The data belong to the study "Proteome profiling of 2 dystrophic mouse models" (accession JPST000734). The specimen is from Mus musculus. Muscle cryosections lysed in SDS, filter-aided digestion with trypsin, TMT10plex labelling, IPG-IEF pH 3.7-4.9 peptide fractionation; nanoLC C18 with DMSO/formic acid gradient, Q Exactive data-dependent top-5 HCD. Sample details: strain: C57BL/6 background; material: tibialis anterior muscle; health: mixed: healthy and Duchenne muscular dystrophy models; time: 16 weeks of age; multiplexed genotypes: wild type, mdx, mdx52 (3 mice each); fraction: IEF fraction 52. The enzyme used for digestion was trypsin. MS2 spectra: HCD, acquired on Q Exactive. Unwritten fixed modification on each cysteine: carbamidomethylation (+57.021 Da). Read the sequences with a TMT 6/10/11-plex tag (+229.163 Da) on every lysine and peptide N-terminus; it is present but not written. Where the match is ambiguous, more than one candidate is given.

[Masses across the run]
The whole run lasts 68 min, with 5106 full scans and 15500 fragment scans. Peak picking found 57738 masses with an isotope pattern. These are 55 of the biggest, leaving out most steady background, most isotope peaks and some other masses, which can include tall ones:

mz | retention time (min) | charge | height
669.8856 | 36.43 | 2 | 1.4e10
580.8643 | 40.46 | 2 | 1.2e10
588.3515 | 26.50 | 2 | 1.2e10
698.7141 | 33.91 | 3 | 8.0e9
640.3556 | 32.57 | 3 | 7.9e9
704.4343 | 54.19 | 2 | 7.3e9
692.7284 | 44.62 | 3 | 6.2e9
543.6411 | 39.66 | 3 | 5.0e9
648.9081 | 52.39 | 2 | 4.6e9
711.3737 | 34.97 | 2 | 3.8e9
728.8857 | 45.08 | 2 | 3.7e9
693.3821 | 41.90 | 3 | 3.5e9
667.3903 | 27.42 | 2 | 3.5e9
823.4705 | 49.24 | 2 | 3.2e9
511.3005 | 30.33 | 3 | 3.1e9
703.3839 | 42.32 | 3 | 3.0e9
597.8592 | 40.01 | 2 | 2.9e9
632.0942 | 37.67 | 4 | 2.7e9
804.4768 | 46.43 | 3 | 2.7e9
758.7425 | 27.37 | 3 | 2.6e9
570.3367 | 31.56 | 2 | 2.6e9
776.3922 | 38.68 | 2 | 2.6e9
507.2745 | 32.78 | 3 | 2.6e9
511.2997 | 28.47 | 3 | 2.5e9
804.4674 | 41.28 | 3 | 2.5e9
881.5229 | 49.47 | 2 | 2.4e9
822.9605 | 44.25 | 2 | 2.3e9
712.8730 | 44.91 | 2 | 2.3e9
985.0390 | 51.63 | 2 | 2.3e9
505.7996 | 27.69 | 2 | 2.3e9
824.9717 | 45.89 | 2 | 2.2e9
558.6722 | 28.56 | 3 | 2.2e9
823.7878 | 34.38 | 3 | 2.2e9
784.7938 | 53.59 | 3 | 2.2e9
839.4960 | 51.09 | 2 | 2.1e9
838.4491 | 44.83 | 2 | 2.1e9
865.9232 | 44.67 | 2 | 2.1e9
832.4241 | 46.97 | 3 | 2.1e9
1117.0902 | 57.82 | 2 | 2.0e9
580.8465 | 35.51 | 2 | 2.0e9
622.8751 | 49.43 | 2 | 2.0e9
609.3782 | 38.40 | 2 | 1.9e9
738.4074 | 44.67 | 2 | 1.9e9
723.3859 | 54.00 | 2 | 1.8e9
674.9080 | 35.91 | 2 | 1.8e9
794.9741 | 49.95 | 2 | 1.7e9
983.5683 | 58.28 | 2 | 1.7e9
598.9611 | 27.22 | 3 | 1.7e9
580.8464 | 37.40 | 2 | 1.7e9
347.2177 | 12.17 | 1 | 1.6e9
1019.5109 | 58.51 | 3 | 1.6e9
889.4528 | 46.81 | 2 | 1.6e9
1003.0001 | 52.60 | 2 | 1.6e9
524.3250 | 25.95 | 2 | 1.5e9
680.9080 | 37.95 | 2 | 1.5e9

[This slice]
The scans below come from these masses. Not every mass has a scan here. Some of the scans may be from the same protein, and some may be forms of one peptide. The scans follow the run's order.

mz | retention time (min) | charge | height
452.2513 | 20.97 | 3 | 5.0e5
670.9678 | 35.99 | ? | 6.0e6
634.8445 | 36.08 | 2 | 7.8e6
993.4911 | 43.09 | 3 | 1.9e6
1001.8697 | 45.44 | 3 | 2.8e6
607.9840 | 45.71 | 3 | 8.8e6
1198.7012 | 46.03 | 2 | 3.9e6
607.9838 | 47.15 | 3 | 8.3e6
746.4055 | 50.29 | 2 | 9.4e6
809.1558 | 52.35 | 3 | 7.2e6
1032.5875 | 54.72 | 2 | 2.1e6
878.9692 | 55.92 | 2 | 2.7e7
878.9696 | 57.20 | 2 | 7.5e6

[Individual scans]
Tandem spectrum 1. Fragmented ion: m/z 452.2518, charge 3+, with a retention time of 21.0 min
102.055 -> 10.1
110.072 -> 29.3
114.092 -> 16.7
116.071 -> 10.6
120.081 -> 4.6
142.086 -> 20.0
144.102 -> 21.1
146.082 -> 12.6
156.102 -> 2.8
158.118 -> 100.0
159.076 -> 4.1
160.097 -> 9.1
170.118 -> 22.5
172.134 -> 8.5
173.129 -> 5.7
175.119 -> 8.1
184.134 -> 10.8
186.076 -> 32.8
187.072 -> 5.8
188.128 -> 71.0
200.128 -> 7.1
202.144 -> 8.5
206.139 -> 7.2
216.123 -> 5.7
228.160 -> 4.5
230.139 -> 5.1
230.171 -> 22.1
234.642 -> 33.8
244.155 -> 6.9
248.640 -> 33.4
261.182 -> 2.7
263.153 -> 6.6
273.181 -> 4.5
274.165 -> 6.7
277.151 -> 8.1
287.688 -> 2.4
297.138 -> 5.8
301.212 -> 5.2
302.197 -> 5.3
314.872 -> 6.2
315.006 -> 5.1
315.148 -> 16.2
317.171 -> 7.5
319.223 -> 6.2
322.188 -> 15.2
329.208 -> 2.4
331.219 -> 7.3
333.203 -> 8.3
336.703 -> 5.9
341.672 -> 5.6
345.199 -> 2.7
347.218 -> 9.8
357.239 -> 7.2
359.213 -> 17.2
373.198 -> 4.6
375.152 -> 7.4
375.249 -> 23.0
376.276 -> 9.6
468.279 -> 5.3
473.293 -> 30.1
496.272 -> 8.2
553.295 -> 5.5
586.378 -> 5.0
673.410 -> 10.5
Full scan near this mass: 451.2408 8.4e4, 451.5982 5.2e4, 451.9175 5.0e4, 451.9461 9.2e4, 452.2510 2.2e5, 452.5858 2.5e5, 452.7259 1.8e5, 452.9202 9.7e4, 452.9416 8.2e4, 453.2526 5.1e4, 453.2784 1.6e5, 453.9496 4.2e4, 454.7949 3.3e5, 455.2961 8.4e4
Marked peaks:
376.276  y1 +K
473.293  y2 +D(-h2o)
586.378  y3 +L
673.410  y4 +S
359.213  b1 +E
496.272  b2 +H
248.640  b2(2+)
553.295  b3 +G
277.151  b3(2+)
341.672  b4(2+) +E
331.219  a1
468.279  a2
102.055  imm. E
110.072  imm. H
230.171  tag ion
Rank 1: EHGESLD(-h2o)K, 0.90
Source protein: Titin (Ttn, A2ASS6)

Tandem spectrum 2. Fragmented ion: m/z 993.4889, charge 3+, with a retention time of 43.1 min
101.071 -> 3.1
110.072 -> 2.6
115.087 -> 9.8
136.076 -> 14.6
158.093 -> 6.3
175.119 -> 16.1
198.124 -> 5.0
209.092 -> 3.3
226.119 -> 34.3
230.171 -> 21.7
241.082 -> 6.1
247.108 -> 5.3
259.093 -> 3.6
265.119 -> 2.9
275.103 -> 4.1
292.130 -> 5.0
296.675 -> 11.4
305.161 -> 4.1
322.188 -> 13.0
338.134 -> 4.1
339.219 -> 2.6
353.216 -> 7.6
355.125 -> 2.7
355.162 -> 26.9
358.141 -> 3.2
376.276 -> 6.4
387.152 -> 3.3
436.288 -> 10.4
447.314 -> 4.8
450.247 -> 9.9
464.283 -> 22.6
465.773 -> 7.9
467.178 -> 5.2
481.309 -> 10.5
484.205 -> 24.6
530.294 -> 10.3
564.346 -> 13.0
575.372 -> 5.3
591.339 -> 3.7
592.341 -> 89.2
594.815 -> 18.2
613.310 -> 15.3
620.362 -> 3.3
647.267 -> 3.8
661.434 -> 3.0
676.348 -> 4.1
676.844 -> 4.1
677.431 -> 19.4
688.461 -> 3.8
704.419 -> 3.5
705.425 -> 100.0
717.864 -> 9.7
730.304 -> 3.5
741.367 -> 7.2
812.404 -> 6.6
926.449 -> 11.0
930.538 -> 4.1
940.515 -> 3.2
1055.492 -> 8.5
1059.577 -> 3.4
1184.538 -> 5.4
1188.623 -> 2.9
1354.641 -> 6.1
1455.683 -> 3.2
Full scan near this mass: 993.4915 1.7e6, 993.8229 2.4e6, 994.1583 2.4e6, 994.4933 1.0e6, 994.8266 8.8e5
Marked peaks:
175.119  y1 +R
322.188  y2 +F
450.247  y3 +Q
613.310  y4 +Y
741.367  y5 +Q
812.404  y6 +A
926.449  y7 +N
1055.492  y8 +E
1184.538  y9 +E
1354.641  y11 +GL
1455.683  y12 +T
464.283  b2 +PH
592.341  b3 +Q
296.675  b3(2+)
705.425  b4 +I
353.216  b4(2+)
930.538  b6 +PQ
465.773  b6(2+)
1059.577  b7 +E
530.294  b7(2+)
1188.623  b8 +E
594.815  b8(2+)
676.348  b9(2+) +Y
158.093  y1-NH3
305.161  y2-NH3
717.864  b10-H2O(2+)
436.288  a2
564.346  a3
677.431  a4
198.124  internal-PQ-CO
226.119  internal-PQ
241.082  internal-EE-H2O
247.108  internal-YT-H2O
259.093  internal-EE
265.119  internal-YT
292.130  internal-QY
355.162  internal-PQE
387.152  internal-QEE
484.205  internal-PQEE
647.267  internal-PQEEY
101.071  imm. Q
110.072  imm. H
136.076  imm. Y
230.171  tag ion
676.844  b9(2+) isotope
Rank 1: PHQIPQEEYTATGLEENAQYQFR, 0.99
Source protein: Titin (Ttn, A2ASS6)

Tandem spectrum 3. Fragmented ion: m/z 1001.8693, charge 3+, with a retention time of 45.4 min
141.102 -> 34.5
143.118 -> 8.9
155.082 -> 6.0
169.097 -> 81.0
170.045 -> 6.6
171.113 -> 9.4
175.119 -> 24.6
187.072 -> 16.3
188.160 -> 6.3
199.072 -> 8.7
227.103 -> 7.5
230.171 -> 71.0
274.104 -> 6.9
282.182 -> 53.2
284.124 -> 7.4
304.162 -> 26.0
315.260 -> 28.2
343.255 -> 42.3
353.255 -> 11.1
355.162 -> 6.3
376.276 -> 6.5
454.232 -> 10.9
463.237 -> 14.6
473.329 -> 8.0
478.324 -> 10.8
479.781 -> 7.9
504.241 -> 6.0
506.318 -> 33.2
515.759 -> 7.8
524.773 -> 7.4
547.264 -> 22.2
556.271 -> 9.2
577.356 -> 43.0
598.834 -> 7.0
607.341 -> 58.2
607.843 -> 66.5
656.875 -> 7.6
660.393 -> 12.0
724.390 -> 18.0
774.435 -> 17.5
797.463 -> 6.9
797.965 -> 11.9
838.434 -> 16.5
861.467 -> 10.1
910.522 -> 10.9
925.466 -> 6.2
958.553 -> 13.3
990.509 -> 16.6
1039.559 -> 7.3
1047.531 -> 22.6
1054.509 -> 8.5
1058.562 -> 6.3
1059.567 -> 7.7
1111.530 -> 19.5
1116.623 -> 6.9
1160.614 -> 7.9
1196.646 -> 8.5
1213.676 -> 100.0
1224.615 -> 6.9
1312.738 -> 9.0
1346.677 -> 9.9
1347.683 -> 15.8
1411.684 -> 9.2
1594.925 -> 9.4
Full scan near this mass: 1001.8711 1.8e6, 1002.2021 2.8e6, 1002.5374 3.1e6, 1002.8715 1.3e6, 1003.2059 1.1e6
Marked peaks:
175.119  y1 +R
304.162  y2 +E
504.241  y4 +AE
958.553  y6 +PK
479.781  y6(2+)
1116.623  y8 +GT
1213.676  y9 +P
607.341  y9(2+)
1312.738  y10 +V
656.875  y10(2+)
797.463  y13(2+) +PAL
343.255  b1 +I
506.318  b2 +Y
577.356  b3 +A
724.390  b4 +M(ox)
838.434  b5 +N
925.466  b6 +S
1054.509  b7 +E
1111.530  b8 +G
1224.615  b9 +L
1196.646  y9-NH3
660.393  b4-CH4SO
774.435  b5-CH4SO
861.467  b6-CH4SO
990.509  b7-CH4SO
1047.531  b8-CH4SO
1160.614  b9-CH4SO
1346.677  b11-CH4SO
315.260  a1
478.324  a2
141.102  internal-PA-CO
143.118  internal-GL-CO
155.082  internal-PG
169.097  internal-PA
171.113  internal-GL
187.072  internal-EG
227.103  internal-EP
274.104  internal-SEG
282.182  internal-PAL
284.124  internal-GEP
355.162  internal-GEPA
230.171  tag ion
607.843  y9(2+) isotope
797.965  y13(2+) isotope
1347.683  b11-CH4SO isotope
Rank 1: IYAM(ox)NSEGLGEPALVPGTPKAEER, 0.99
Source protein: Titin (Ttn, A2ASS6)

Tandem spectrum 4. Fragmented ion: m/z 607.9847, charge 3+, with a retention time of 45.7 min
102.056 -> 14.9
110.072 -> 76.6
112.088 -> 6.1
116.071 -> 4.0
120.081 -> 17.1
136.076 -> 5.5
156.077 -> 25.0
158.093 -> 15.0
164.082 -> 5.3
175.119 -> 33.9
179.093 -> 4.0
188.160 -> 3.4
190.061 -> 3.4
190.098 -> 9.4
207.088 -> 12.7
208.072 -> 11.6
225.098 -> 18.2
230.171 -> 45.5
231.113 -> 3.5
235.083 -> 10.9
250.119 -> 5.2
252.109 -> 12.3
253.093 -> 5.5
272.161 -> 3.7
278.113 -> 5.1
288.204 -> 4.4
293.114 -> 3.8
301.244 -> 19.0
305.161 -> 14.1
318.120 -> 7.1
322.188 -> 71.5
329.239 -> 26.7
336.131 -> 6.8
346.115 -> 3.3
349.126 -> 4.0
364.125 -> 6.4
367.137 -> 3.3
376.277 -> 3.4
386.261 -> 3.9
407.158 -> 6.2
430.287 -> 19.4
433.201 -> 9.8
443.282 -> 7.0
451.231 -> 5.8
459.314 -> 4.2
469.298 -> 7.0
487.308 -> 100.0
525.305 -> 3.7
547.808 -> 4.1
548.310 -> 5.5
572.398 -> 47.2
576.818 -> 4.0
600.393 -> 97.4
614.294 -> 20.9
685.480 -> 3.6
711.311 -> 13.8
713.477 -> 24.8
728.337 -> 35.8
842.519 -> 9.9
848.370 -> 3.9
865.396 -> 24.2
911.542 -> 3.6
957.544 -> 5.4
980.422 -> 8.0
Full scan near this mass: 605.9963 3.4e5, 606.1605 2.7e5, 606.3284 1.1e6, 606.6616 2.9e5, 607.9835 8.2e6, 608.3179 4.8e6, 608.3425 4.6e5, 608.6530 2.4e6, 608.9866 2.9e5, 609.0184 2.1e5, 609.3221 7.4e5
Marked peaks:
175.119  y1 +R
322.188  y2 +F
451.231  y3 +E
614.294  y4 +Y
728.337  y5 +N
865.396  y6 +H
433.201  y6(2+)
980.422  y7 +N(deam)
329.239  b1 +V
430.287  b2 +T
487.308  b3 +G
600.393  b4 +L
713.477  b5 +L
842.519  b6 +E
957.544  b7 +N(deam)
547.808  b8(2+) +H
158.093  y1-NH3
305.161  y2-NH3
711.311  y5-NH3
848.370  y6-NH3
469.298  b3-H2O
301.244  a1
459.314  a3
572.398  a4
685.480  a5
225.098  internal-N(deam)H-CO
250.119  internal-NY-CO
252.109  internal-HN
253.093  internal-N(deam)H
272.161  internal-TGL
278.113  internal-NY
293.114  internal-YE
367.137  internal-N(deam)HN
407.158  internal-NYE
102.056  imm. E
110.072  imm. H
112.088  imm. R-NH3
120.081  imm. F
136.076  imm. Y
230.171  tag ion
548.310  b8(2+) isotope
Rank 1: VTGLLEN(deam)HNYEFR, 0.99
Source protein: Titin (Ttn, A2ASS6)

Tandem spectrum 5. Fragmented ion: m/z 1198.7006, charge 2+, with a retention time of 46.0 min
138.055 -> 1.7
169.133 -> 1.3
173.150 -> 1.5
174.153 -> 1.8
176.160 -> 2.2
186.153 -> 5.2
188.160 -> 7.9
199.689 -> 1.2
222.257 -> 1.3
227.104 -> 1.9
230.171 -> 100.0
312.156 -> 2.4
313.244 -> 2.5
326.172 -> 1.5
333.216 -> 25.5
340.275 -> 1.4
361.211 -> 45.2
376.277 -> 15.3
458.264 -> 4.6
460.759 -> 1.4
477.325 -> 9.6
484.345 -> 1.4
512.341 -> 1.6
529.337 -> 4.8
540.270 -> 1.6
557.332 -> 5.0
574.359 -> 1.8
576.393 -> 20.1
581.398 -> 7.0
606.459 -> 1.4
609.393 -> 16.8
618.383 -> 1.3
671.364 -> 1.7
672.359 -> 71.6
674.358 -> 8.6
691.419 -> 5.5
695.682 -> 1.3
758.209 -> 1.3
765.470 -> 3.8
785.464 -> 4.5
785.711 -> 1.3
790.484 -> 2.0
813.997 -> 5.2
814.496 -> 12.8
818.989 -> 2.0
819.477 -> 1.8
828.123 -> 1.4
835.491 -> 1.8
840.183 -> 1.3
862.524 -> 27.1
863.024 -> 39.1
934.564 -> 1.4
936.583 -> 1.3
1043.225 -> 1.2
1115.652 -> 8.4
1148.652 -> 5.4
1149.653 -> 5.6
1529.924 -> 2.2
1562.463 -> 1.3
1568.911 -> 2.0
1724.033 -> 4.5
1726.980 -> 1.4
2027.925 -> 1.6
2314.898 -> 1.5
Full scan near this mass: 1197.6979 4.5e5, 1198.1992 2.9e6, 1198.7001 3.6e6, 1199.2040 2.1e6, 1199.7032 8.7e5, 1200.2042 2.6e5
Marked peaks:
376.277  y1 +K
477.325  y2 +T
576.393  y3 +V
691.419  y4 +D
790.484  y5 +V
1115.652  y8 +PEV
1529.924  y10 +GK
765.470  y10(2+)
813.997  y11(2+) +P
1724.033  y12 +P
862.524  y12(2+)
361.211  b1 +M
458.264  b2 +P
557.332  b3 +V
672.359  b4 +D
333.216  a1
529.337  a3
227.104  internal-PE
312.156  internal-PVD
326.172  internal-PEV
512.341  internal-PGK
540.270  internal-PEVVD
609.393  internal-PPGK
835.491  internal-PPGKPE
230.171  tag ion
814.496  y11(2+) isotope
863.024  y12(2+) isotope
Rank 1: MPVDPPGKPEVVDVTK as its M+1 isotope, 0.99
Source protein: Titin (Ttn, A2ASS6)

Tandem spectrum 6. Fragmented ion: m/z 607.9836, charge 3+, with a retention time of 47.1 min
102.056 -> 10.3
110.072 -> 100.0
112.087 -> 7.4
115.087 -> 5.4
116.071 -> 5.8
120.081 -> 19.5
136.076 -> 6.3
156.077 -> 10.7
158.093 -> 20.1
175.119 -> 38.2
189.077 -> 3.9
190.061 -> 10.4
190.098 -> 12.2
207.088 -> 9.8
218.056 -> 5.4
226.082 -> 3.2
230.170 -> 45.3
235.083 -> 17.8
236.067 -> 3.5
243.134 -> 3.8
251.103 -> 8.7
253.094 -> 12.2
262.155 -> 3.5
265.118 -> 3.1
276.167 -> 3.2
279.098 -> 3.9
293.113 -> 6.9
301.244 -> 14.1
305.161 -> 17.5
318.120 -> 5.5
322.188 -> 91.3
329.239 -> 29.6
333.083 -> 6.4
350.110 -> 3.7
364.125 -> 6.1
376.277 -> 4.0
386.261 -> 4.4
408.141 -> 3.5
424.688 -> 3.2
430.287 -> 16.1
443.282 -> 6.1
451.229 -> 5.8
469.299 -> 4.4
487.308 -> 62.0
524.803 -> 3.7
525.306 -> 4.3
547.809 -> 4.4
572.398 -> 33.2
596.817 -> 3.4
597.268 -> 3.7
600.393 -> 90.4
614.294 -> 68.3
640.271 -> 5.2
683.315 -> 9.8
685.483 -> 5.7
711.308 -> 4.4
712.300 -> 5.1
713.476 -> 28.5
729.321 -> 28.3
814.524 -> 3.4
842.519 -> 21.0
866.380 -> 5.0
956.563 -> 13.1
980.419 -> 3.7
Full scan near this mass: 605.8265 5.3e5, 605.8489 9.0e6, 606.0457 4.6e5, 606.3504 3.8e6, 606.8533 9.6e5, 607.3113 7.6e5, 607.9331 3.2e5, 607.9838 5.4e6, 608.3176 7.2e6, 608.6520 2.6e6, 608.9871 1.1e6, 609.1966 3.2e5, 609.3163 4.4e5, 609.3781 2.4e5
The same precursor as scan 4. A modification may sit on another residue here, which would move the fragments between the two sites. The peaks in common include that scan's b4, b5, b6, y1, y2, y3, y4 and y7.
Marked peaks:
175.119  y1 +R
322.188  y2 +F
451.229  y3 +E
614.294  y4 +Y
729.321  y5 +N(deam)
866.380  y6 +H
980.419  y7 +N
329.239  b1 +V
430.287  b2 +T
487.308  b3 +G
600.393  b4 +L
713.476  b5 +L
842.519  b6 +E
956.563  b7 +N
158.093  y1-NH3
305.161  y2-NH3
597.268  y4-NH3
711.308  y5-H2O
712.300  y5-NH3
424.688  y6-H2O(2+)
469.299  b3-H2O
301.244  a1
572.398  a4
685.483  a5
814.524  a6
243.134  internal-LE
251.103  internal-N(deam)Y-CO
253.094  internal-HN(deam)
265.118  internal-YE-CO
279.098  internal-N(deam)Y
293.113  internal-YE
408.141  internal-N(deam)YE
102.056  imm. E
110.072  imm. H
112.087  imm. R-NH3
120.081  imm. F
136.076  imm. Y
230.170  tag ion
Rank 1: VTGLLENHN(deam)YEFR, 0.99
Source protein: Titin (Ttn, A2ASS6)

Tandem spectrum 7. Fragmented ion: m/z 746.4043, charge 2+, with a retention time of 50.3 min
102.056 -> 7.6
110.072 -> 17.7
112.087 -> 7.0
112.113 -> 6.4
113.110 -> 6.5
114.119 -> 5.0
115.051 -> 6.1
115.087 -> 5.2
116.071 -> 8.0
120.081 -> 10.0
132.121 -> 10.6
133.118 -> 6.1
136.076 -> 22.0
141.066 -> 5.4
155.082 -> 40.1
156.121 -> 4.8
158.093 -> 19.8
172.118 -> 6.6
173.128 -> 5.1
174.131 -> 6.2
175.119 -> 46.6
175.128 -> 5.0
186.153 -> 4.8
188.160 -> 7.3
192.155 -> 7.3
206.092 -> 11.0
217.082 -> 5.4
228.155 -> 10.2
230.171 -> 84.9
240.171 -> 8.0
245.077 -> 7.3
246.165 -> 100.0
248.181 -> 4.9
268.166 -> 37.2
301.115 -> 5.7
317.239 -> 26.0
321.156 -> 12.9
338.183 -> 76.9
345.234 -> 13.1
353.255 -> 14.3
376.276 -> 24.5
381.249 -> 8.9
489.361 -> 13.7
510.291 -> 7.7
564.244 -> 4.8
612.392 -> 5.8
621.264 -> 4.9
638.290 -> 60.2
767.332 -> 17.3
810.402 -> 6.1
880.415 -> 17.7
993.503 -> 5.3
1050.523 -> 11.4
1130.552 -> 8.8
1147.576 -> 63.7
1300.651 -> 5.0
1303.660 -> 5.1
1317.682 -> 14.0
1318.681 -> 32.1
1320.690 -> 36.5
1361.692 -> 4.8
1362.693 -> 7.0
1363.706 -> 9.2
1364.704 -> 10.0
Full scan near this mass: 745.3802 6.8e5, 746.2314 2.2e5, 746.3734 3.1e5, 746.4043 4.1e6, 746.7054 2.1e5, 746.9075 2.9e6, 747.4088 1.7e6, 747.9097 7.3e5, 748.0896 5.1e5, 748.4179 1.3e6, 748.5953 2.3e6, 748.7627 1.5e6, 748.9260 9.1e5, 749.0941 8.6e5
Marked peaks: -
Rank 1: no reliable match

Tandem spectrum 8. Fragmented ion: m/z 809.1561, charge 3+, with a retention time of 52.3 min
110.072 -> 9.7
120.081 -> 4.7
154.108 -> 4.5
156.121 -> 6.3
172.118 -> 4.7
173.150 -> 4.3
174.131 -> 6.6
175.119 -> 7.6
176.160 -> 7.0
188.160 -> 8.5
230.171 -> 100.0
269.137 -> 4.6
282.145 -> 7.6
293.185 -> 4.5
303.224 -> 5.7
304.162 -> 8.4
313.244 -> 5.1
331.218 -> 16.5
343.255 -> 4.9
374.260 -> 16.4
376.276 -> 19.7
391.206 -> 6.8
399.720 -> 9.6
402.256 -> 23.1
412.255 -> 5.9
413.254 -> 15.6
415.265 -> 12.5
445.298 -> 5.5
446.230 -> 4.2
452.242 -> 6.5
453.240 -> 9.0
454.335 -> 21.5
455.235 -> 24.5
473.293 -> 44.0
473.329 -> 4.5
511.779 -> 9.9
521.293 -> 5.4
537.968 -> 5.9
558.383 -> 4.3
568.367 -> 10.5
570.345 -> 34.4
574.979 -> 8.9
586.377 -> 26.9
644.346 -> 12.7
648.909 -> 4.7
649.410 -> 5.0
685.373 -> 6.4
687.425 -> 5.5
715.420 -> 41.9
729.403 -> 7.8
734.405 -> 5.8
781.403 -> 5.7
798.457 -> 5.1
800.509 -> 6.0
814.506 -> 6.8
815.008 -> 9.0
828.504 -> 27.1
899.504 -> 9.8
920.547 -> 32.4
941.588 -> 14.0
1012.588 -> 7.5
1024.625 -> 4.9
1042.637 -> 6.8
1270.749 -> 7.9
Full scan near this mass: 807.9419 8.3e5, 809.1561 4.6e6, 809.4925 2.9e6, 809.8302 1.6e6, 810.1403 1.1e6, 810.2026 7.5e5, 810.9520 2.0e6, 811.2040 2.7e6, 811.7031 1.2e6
Marked peaks:
376.276  y1 +K
473.329  y2 +P
798.457  y5 +PDP(ox)
331.218  b1 +T
402.256  b2 +A
473.293  b3 +A
586.377  b4 +I
715.420  b5 +E
828.504  b6 +I
941.588  b7 +I
1042.637  b8 +T
1270.749  b10 +LD
814.506  b11(2+) +K
920.547  b13(2+) +PD
568.367  b4-H2O
1024.625  b8-H2O
303.224  a1
374.260  a2
445.298  a3
558.383  a4
687.425  a5
800.509  a6
570.345  internal-DKP
685.373  internal-DKPD
230.171  tag ion
815.008  b11(2+) isotope
Rank 1: TAAIEIITLDKPDP(ox)PK, 0.60; else TAAIEIITLDKP(ox)DPPK, 0.10
Source protein: Titin (Ttn, A2ASS6), if the peptide is right

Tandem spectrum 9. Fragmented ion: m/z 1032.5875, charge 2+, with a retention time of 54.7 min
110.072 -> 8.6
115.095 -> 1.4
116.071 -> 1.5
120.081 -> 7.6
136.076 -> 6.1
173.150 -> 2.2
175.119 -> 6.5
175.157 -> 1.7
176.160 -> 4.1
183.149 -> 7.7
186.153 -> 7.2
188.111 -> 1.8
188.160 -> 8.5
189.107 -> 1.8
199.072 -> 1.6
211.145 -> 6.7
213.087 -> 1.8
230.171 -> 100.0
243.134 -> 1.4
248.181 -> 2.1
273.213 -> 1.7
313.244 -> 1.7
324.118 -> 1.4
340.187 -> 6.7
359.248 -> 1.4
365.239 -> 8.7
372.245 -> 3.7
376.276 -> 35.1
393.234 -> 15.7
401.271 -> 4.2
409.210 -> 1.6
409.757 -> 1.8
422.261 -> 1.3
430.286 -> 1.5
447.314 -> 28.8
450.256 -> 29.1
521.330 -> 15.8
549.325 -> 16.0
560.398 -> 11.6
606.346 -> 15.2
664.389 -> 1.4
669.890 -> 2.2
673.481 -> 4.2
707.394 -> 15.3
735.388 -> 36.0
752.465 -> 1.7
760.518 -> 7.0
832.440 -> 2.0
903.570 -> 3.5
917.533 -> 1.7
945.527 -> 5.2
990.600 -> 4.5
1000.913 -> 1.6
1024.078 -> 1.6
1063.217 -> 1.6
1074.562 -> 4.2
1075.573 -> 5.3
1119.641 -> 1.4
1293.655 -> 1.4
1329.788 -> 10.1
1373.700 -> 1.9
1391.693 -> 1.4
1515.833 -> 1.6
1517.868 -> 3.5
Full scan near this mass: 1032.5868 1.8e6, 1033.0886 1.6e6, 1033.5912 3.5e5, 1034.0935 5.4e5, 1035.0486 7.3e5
Marked peaks:
376.276  y1 +K
447.314  y2 +A
560.398  y3 +I
673.481  y4 +L
760.518  y5 +S
903.570  y6 +E(me)
990.600  y7 +S
1119.641  y8 +E
1329.788  y10 +PL
393.234  b1 +Y
450.256  b2 +G
549.325  b3 +V
606.346  b4 +G
735.388  b5 +E
832.440  b6 +P
945.527  b7 +L
1074.562  b8 +E
1391.693  b11 +SE(me)S
359.248  y1-NH3
430.286  y2-NH3
365.239  a1
422.261  a2
521.330  a3
707.394  a5
917.533  a7
1024.078  prec-NH3(2+)
183.149  internal-PL-CO
211.145  internal-PL
243.134  internal-LE
340.187  internal-EPL
136.076  imm. Y
230.171  tag ion
1075.573  b8 isotope
Rank 1: YGVGEPLESE(me)SLIAK, 0.90
Source protein: Titin (Ttn, A2ASS6)

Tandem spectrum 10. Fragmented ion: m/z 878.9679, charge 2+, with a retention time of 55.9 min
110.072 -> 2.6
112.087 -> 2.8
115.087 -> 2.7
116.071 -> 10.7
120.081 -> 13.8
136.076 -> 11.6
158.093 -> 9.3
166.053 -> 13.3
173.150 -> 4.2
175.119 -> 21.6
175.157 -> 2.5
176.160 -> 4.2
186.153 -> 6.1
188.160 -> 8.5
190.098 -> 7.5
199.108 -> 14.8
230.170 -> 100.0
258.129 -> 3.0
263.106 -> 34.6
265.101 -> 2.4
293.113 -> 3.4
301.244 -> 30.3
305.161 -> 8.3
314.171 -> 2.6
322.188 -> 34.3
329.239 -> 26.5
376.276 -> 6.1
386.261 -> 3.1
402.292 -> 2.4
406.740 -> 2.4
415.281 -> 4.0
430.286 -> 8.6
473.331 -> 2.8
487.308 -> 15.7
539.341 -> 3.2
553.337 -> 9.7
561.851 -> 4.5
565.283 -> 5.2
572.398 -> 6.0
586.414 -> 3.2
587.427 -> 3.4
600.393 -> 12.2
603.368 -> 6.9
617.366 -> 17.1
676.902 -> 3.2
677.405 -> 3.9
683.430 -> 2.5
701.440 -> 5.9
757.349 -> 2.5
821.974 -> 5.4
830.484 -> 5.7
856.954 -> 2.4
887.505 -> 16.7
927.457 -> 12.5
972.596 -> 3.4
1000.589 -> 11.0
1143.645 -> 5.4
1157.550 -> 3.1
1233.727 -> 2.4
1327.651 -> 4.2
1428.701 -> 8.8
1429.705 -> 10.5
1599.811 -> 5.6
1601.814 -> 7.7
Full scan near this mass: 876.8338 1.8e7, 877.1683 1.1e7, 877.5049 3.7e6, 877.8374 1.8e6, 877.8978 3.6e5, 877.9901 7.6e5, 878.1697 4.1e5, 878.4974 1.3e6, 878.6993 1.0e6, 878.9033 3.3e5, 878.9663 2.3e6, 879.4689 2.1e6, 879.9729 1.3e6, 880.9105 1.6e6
Marked peaks:
175.119  y1 +R
322.188  y2 +F
757.349  y5 +E(me)YE
927.457  y7 +GL
1157.550  y9 +TE
1327.651  y11 +GL
1428.701  y12 +T
329.239  b1 +V
430.286  b2 +T
487.308  b3 +G
600.393  b4 +L
701.440  b5 +T
830.484  b6 +E
887.505  b7 +G
1000.589  b8 +L
1143.645  b9 +E(me)
158.093  y1-NH3
305.161  y2-NH3
683.430  b5-H2O
301.244  a1
402.292  a2
572.398  a4
972.596  a8
293.113  internal-YE
314.171  internal-GLE(me)
112.087  imm. R-NH3
120.081  imm. F
136.076  imm. Y
230.170  tag ion
1429.705  y12 isotope
Rank 1: VTGLTEGLE(me)YEFR, 0.85
Source protein: Titin (Ttn, A2ASS6)

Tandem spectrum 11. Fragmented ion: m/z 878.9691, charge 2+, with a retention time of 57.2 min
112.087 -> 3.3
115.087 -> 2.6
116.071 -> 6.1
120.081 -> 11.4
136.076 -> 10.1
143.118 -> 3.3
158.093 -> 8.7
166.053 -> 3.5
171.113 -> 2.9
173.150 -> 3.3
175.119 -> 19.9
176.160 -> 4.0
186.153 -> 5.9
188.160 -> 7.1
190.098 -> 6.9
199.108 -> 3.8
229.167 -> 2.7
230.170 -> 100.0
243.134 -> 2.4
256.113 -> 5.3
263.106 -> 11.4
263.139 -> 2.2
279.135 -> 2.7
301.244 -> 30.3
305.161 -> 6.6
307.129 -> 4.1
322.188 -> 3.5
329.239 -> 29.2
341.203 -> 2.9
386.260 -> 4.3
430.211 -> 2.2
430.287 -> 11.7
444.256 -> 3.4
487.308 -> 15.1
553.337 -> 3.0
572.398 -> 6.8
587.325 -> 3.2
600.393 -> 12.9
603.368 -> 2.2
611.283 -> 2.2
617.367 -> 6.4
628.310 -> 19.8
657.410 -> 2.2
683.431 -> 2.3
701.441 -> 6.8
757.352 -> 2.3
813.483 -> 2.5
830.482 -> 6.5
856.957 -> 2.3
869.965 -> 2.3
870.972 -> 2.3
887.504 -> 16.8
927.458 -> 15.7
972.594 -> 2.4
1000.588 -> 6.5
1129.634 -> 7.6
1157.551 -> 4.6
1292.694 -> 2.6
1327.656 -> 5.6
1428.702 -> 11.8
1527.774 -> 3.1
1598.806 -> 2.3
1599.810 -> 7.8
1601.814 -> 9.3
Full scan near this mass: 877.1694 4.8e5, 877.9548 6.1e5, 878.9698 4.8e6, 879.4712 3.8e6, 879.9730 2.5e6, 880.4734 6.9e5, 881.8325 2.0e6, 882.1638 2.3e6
The same precursor as scan 10. A modification may sit on another residue here, which would move the fragments between the two sites. Shared peaks include scan 10's b8, y1, y2, y5, y7, y9, y11 and y12.
Marked peaks:
175.119  y1 +R
322.188  y2 +F
628.310  y4 +YE(me)
757.352  y5 +E
927.458  y7 +GL
1157.551  y9 +TE
1327.656  y11 +GL
1428.702  y12 +T
329.239  b1 +V
430.287  b2 +T
487.308  b3 +G
600.393  b4 +L
701.441  b5 +T
830.482  b6 +E
887.504  b7 +G
1000.588  b8 +L
1129.634  b9 +E
1292.694  b10 +Y
158.093  y1-NH3
305.161  y2-NH3
611.283  y4-NH3
683.431  b5-H2O
301.244  a1
572.398  a4
972.594  a8
869.965  prec-H2O(2+)
143.118  internal-GL-CO
171.113  internal-GL
243.134  internal-LE
279.135  internal-YE(me)-CO
307.129  internal-YE(me)
112.087  imm. R-NH3
120.081  imm. F
136.076  imm. Y
230.170  tag ion
Rank 1: VTGLTEGLEYE(me)FR, 0.90
Source protein: Titin (Ttn, A2ASS6)

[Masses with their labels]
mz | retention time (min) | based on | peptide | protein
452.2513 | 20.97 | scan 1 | EHGESLD(-h2o)K | Ttn
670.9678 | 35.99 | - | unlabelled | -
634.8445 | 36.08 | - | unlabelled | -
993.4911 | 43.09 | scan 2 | PHQIPQEEYTATGLEENAQYQFR | Ttn
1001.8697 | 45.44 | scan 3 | IYAM(ox)NSEGLGEPALVPGTPKAEER | Ttn
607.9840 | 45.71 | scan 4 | VTGLLEN(deam)HNYEFR | Ttn
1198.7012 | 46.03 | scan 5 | MPVDPPGKPEVVDVTK as its M+1 isotope | Ttn
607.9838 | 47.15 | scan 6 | VTGLLENHN(deam)YEFR | Ttn
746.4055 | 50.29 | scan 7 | unlabelled | -
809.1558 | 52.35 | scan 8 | TAAIEIITLDKPDP(ox)PK (uncertain) | Ttn, if the peptide is right
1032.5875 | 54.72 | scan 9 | YGVGEPLESE(me)SLIAK | Ttn
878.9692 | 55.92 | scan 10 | VTGLTEGLE(me)YEFR | Ttn
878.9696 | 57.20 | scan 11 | VTGLTEGLEYE(me)FR | Ttn

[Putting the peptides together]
- Scans 1, 2, 3, 4, 5, 6, 9, 10 and 11: 7 peptides of Titin (Ttn, A2ASS6). These scans cover residues 20977-20992, 21032-21054, 22026-22038, 23620-23643, 23686-23693, 24506-24520 and 24587-24599 of its 35213 residues. Scan 8 may belong here too.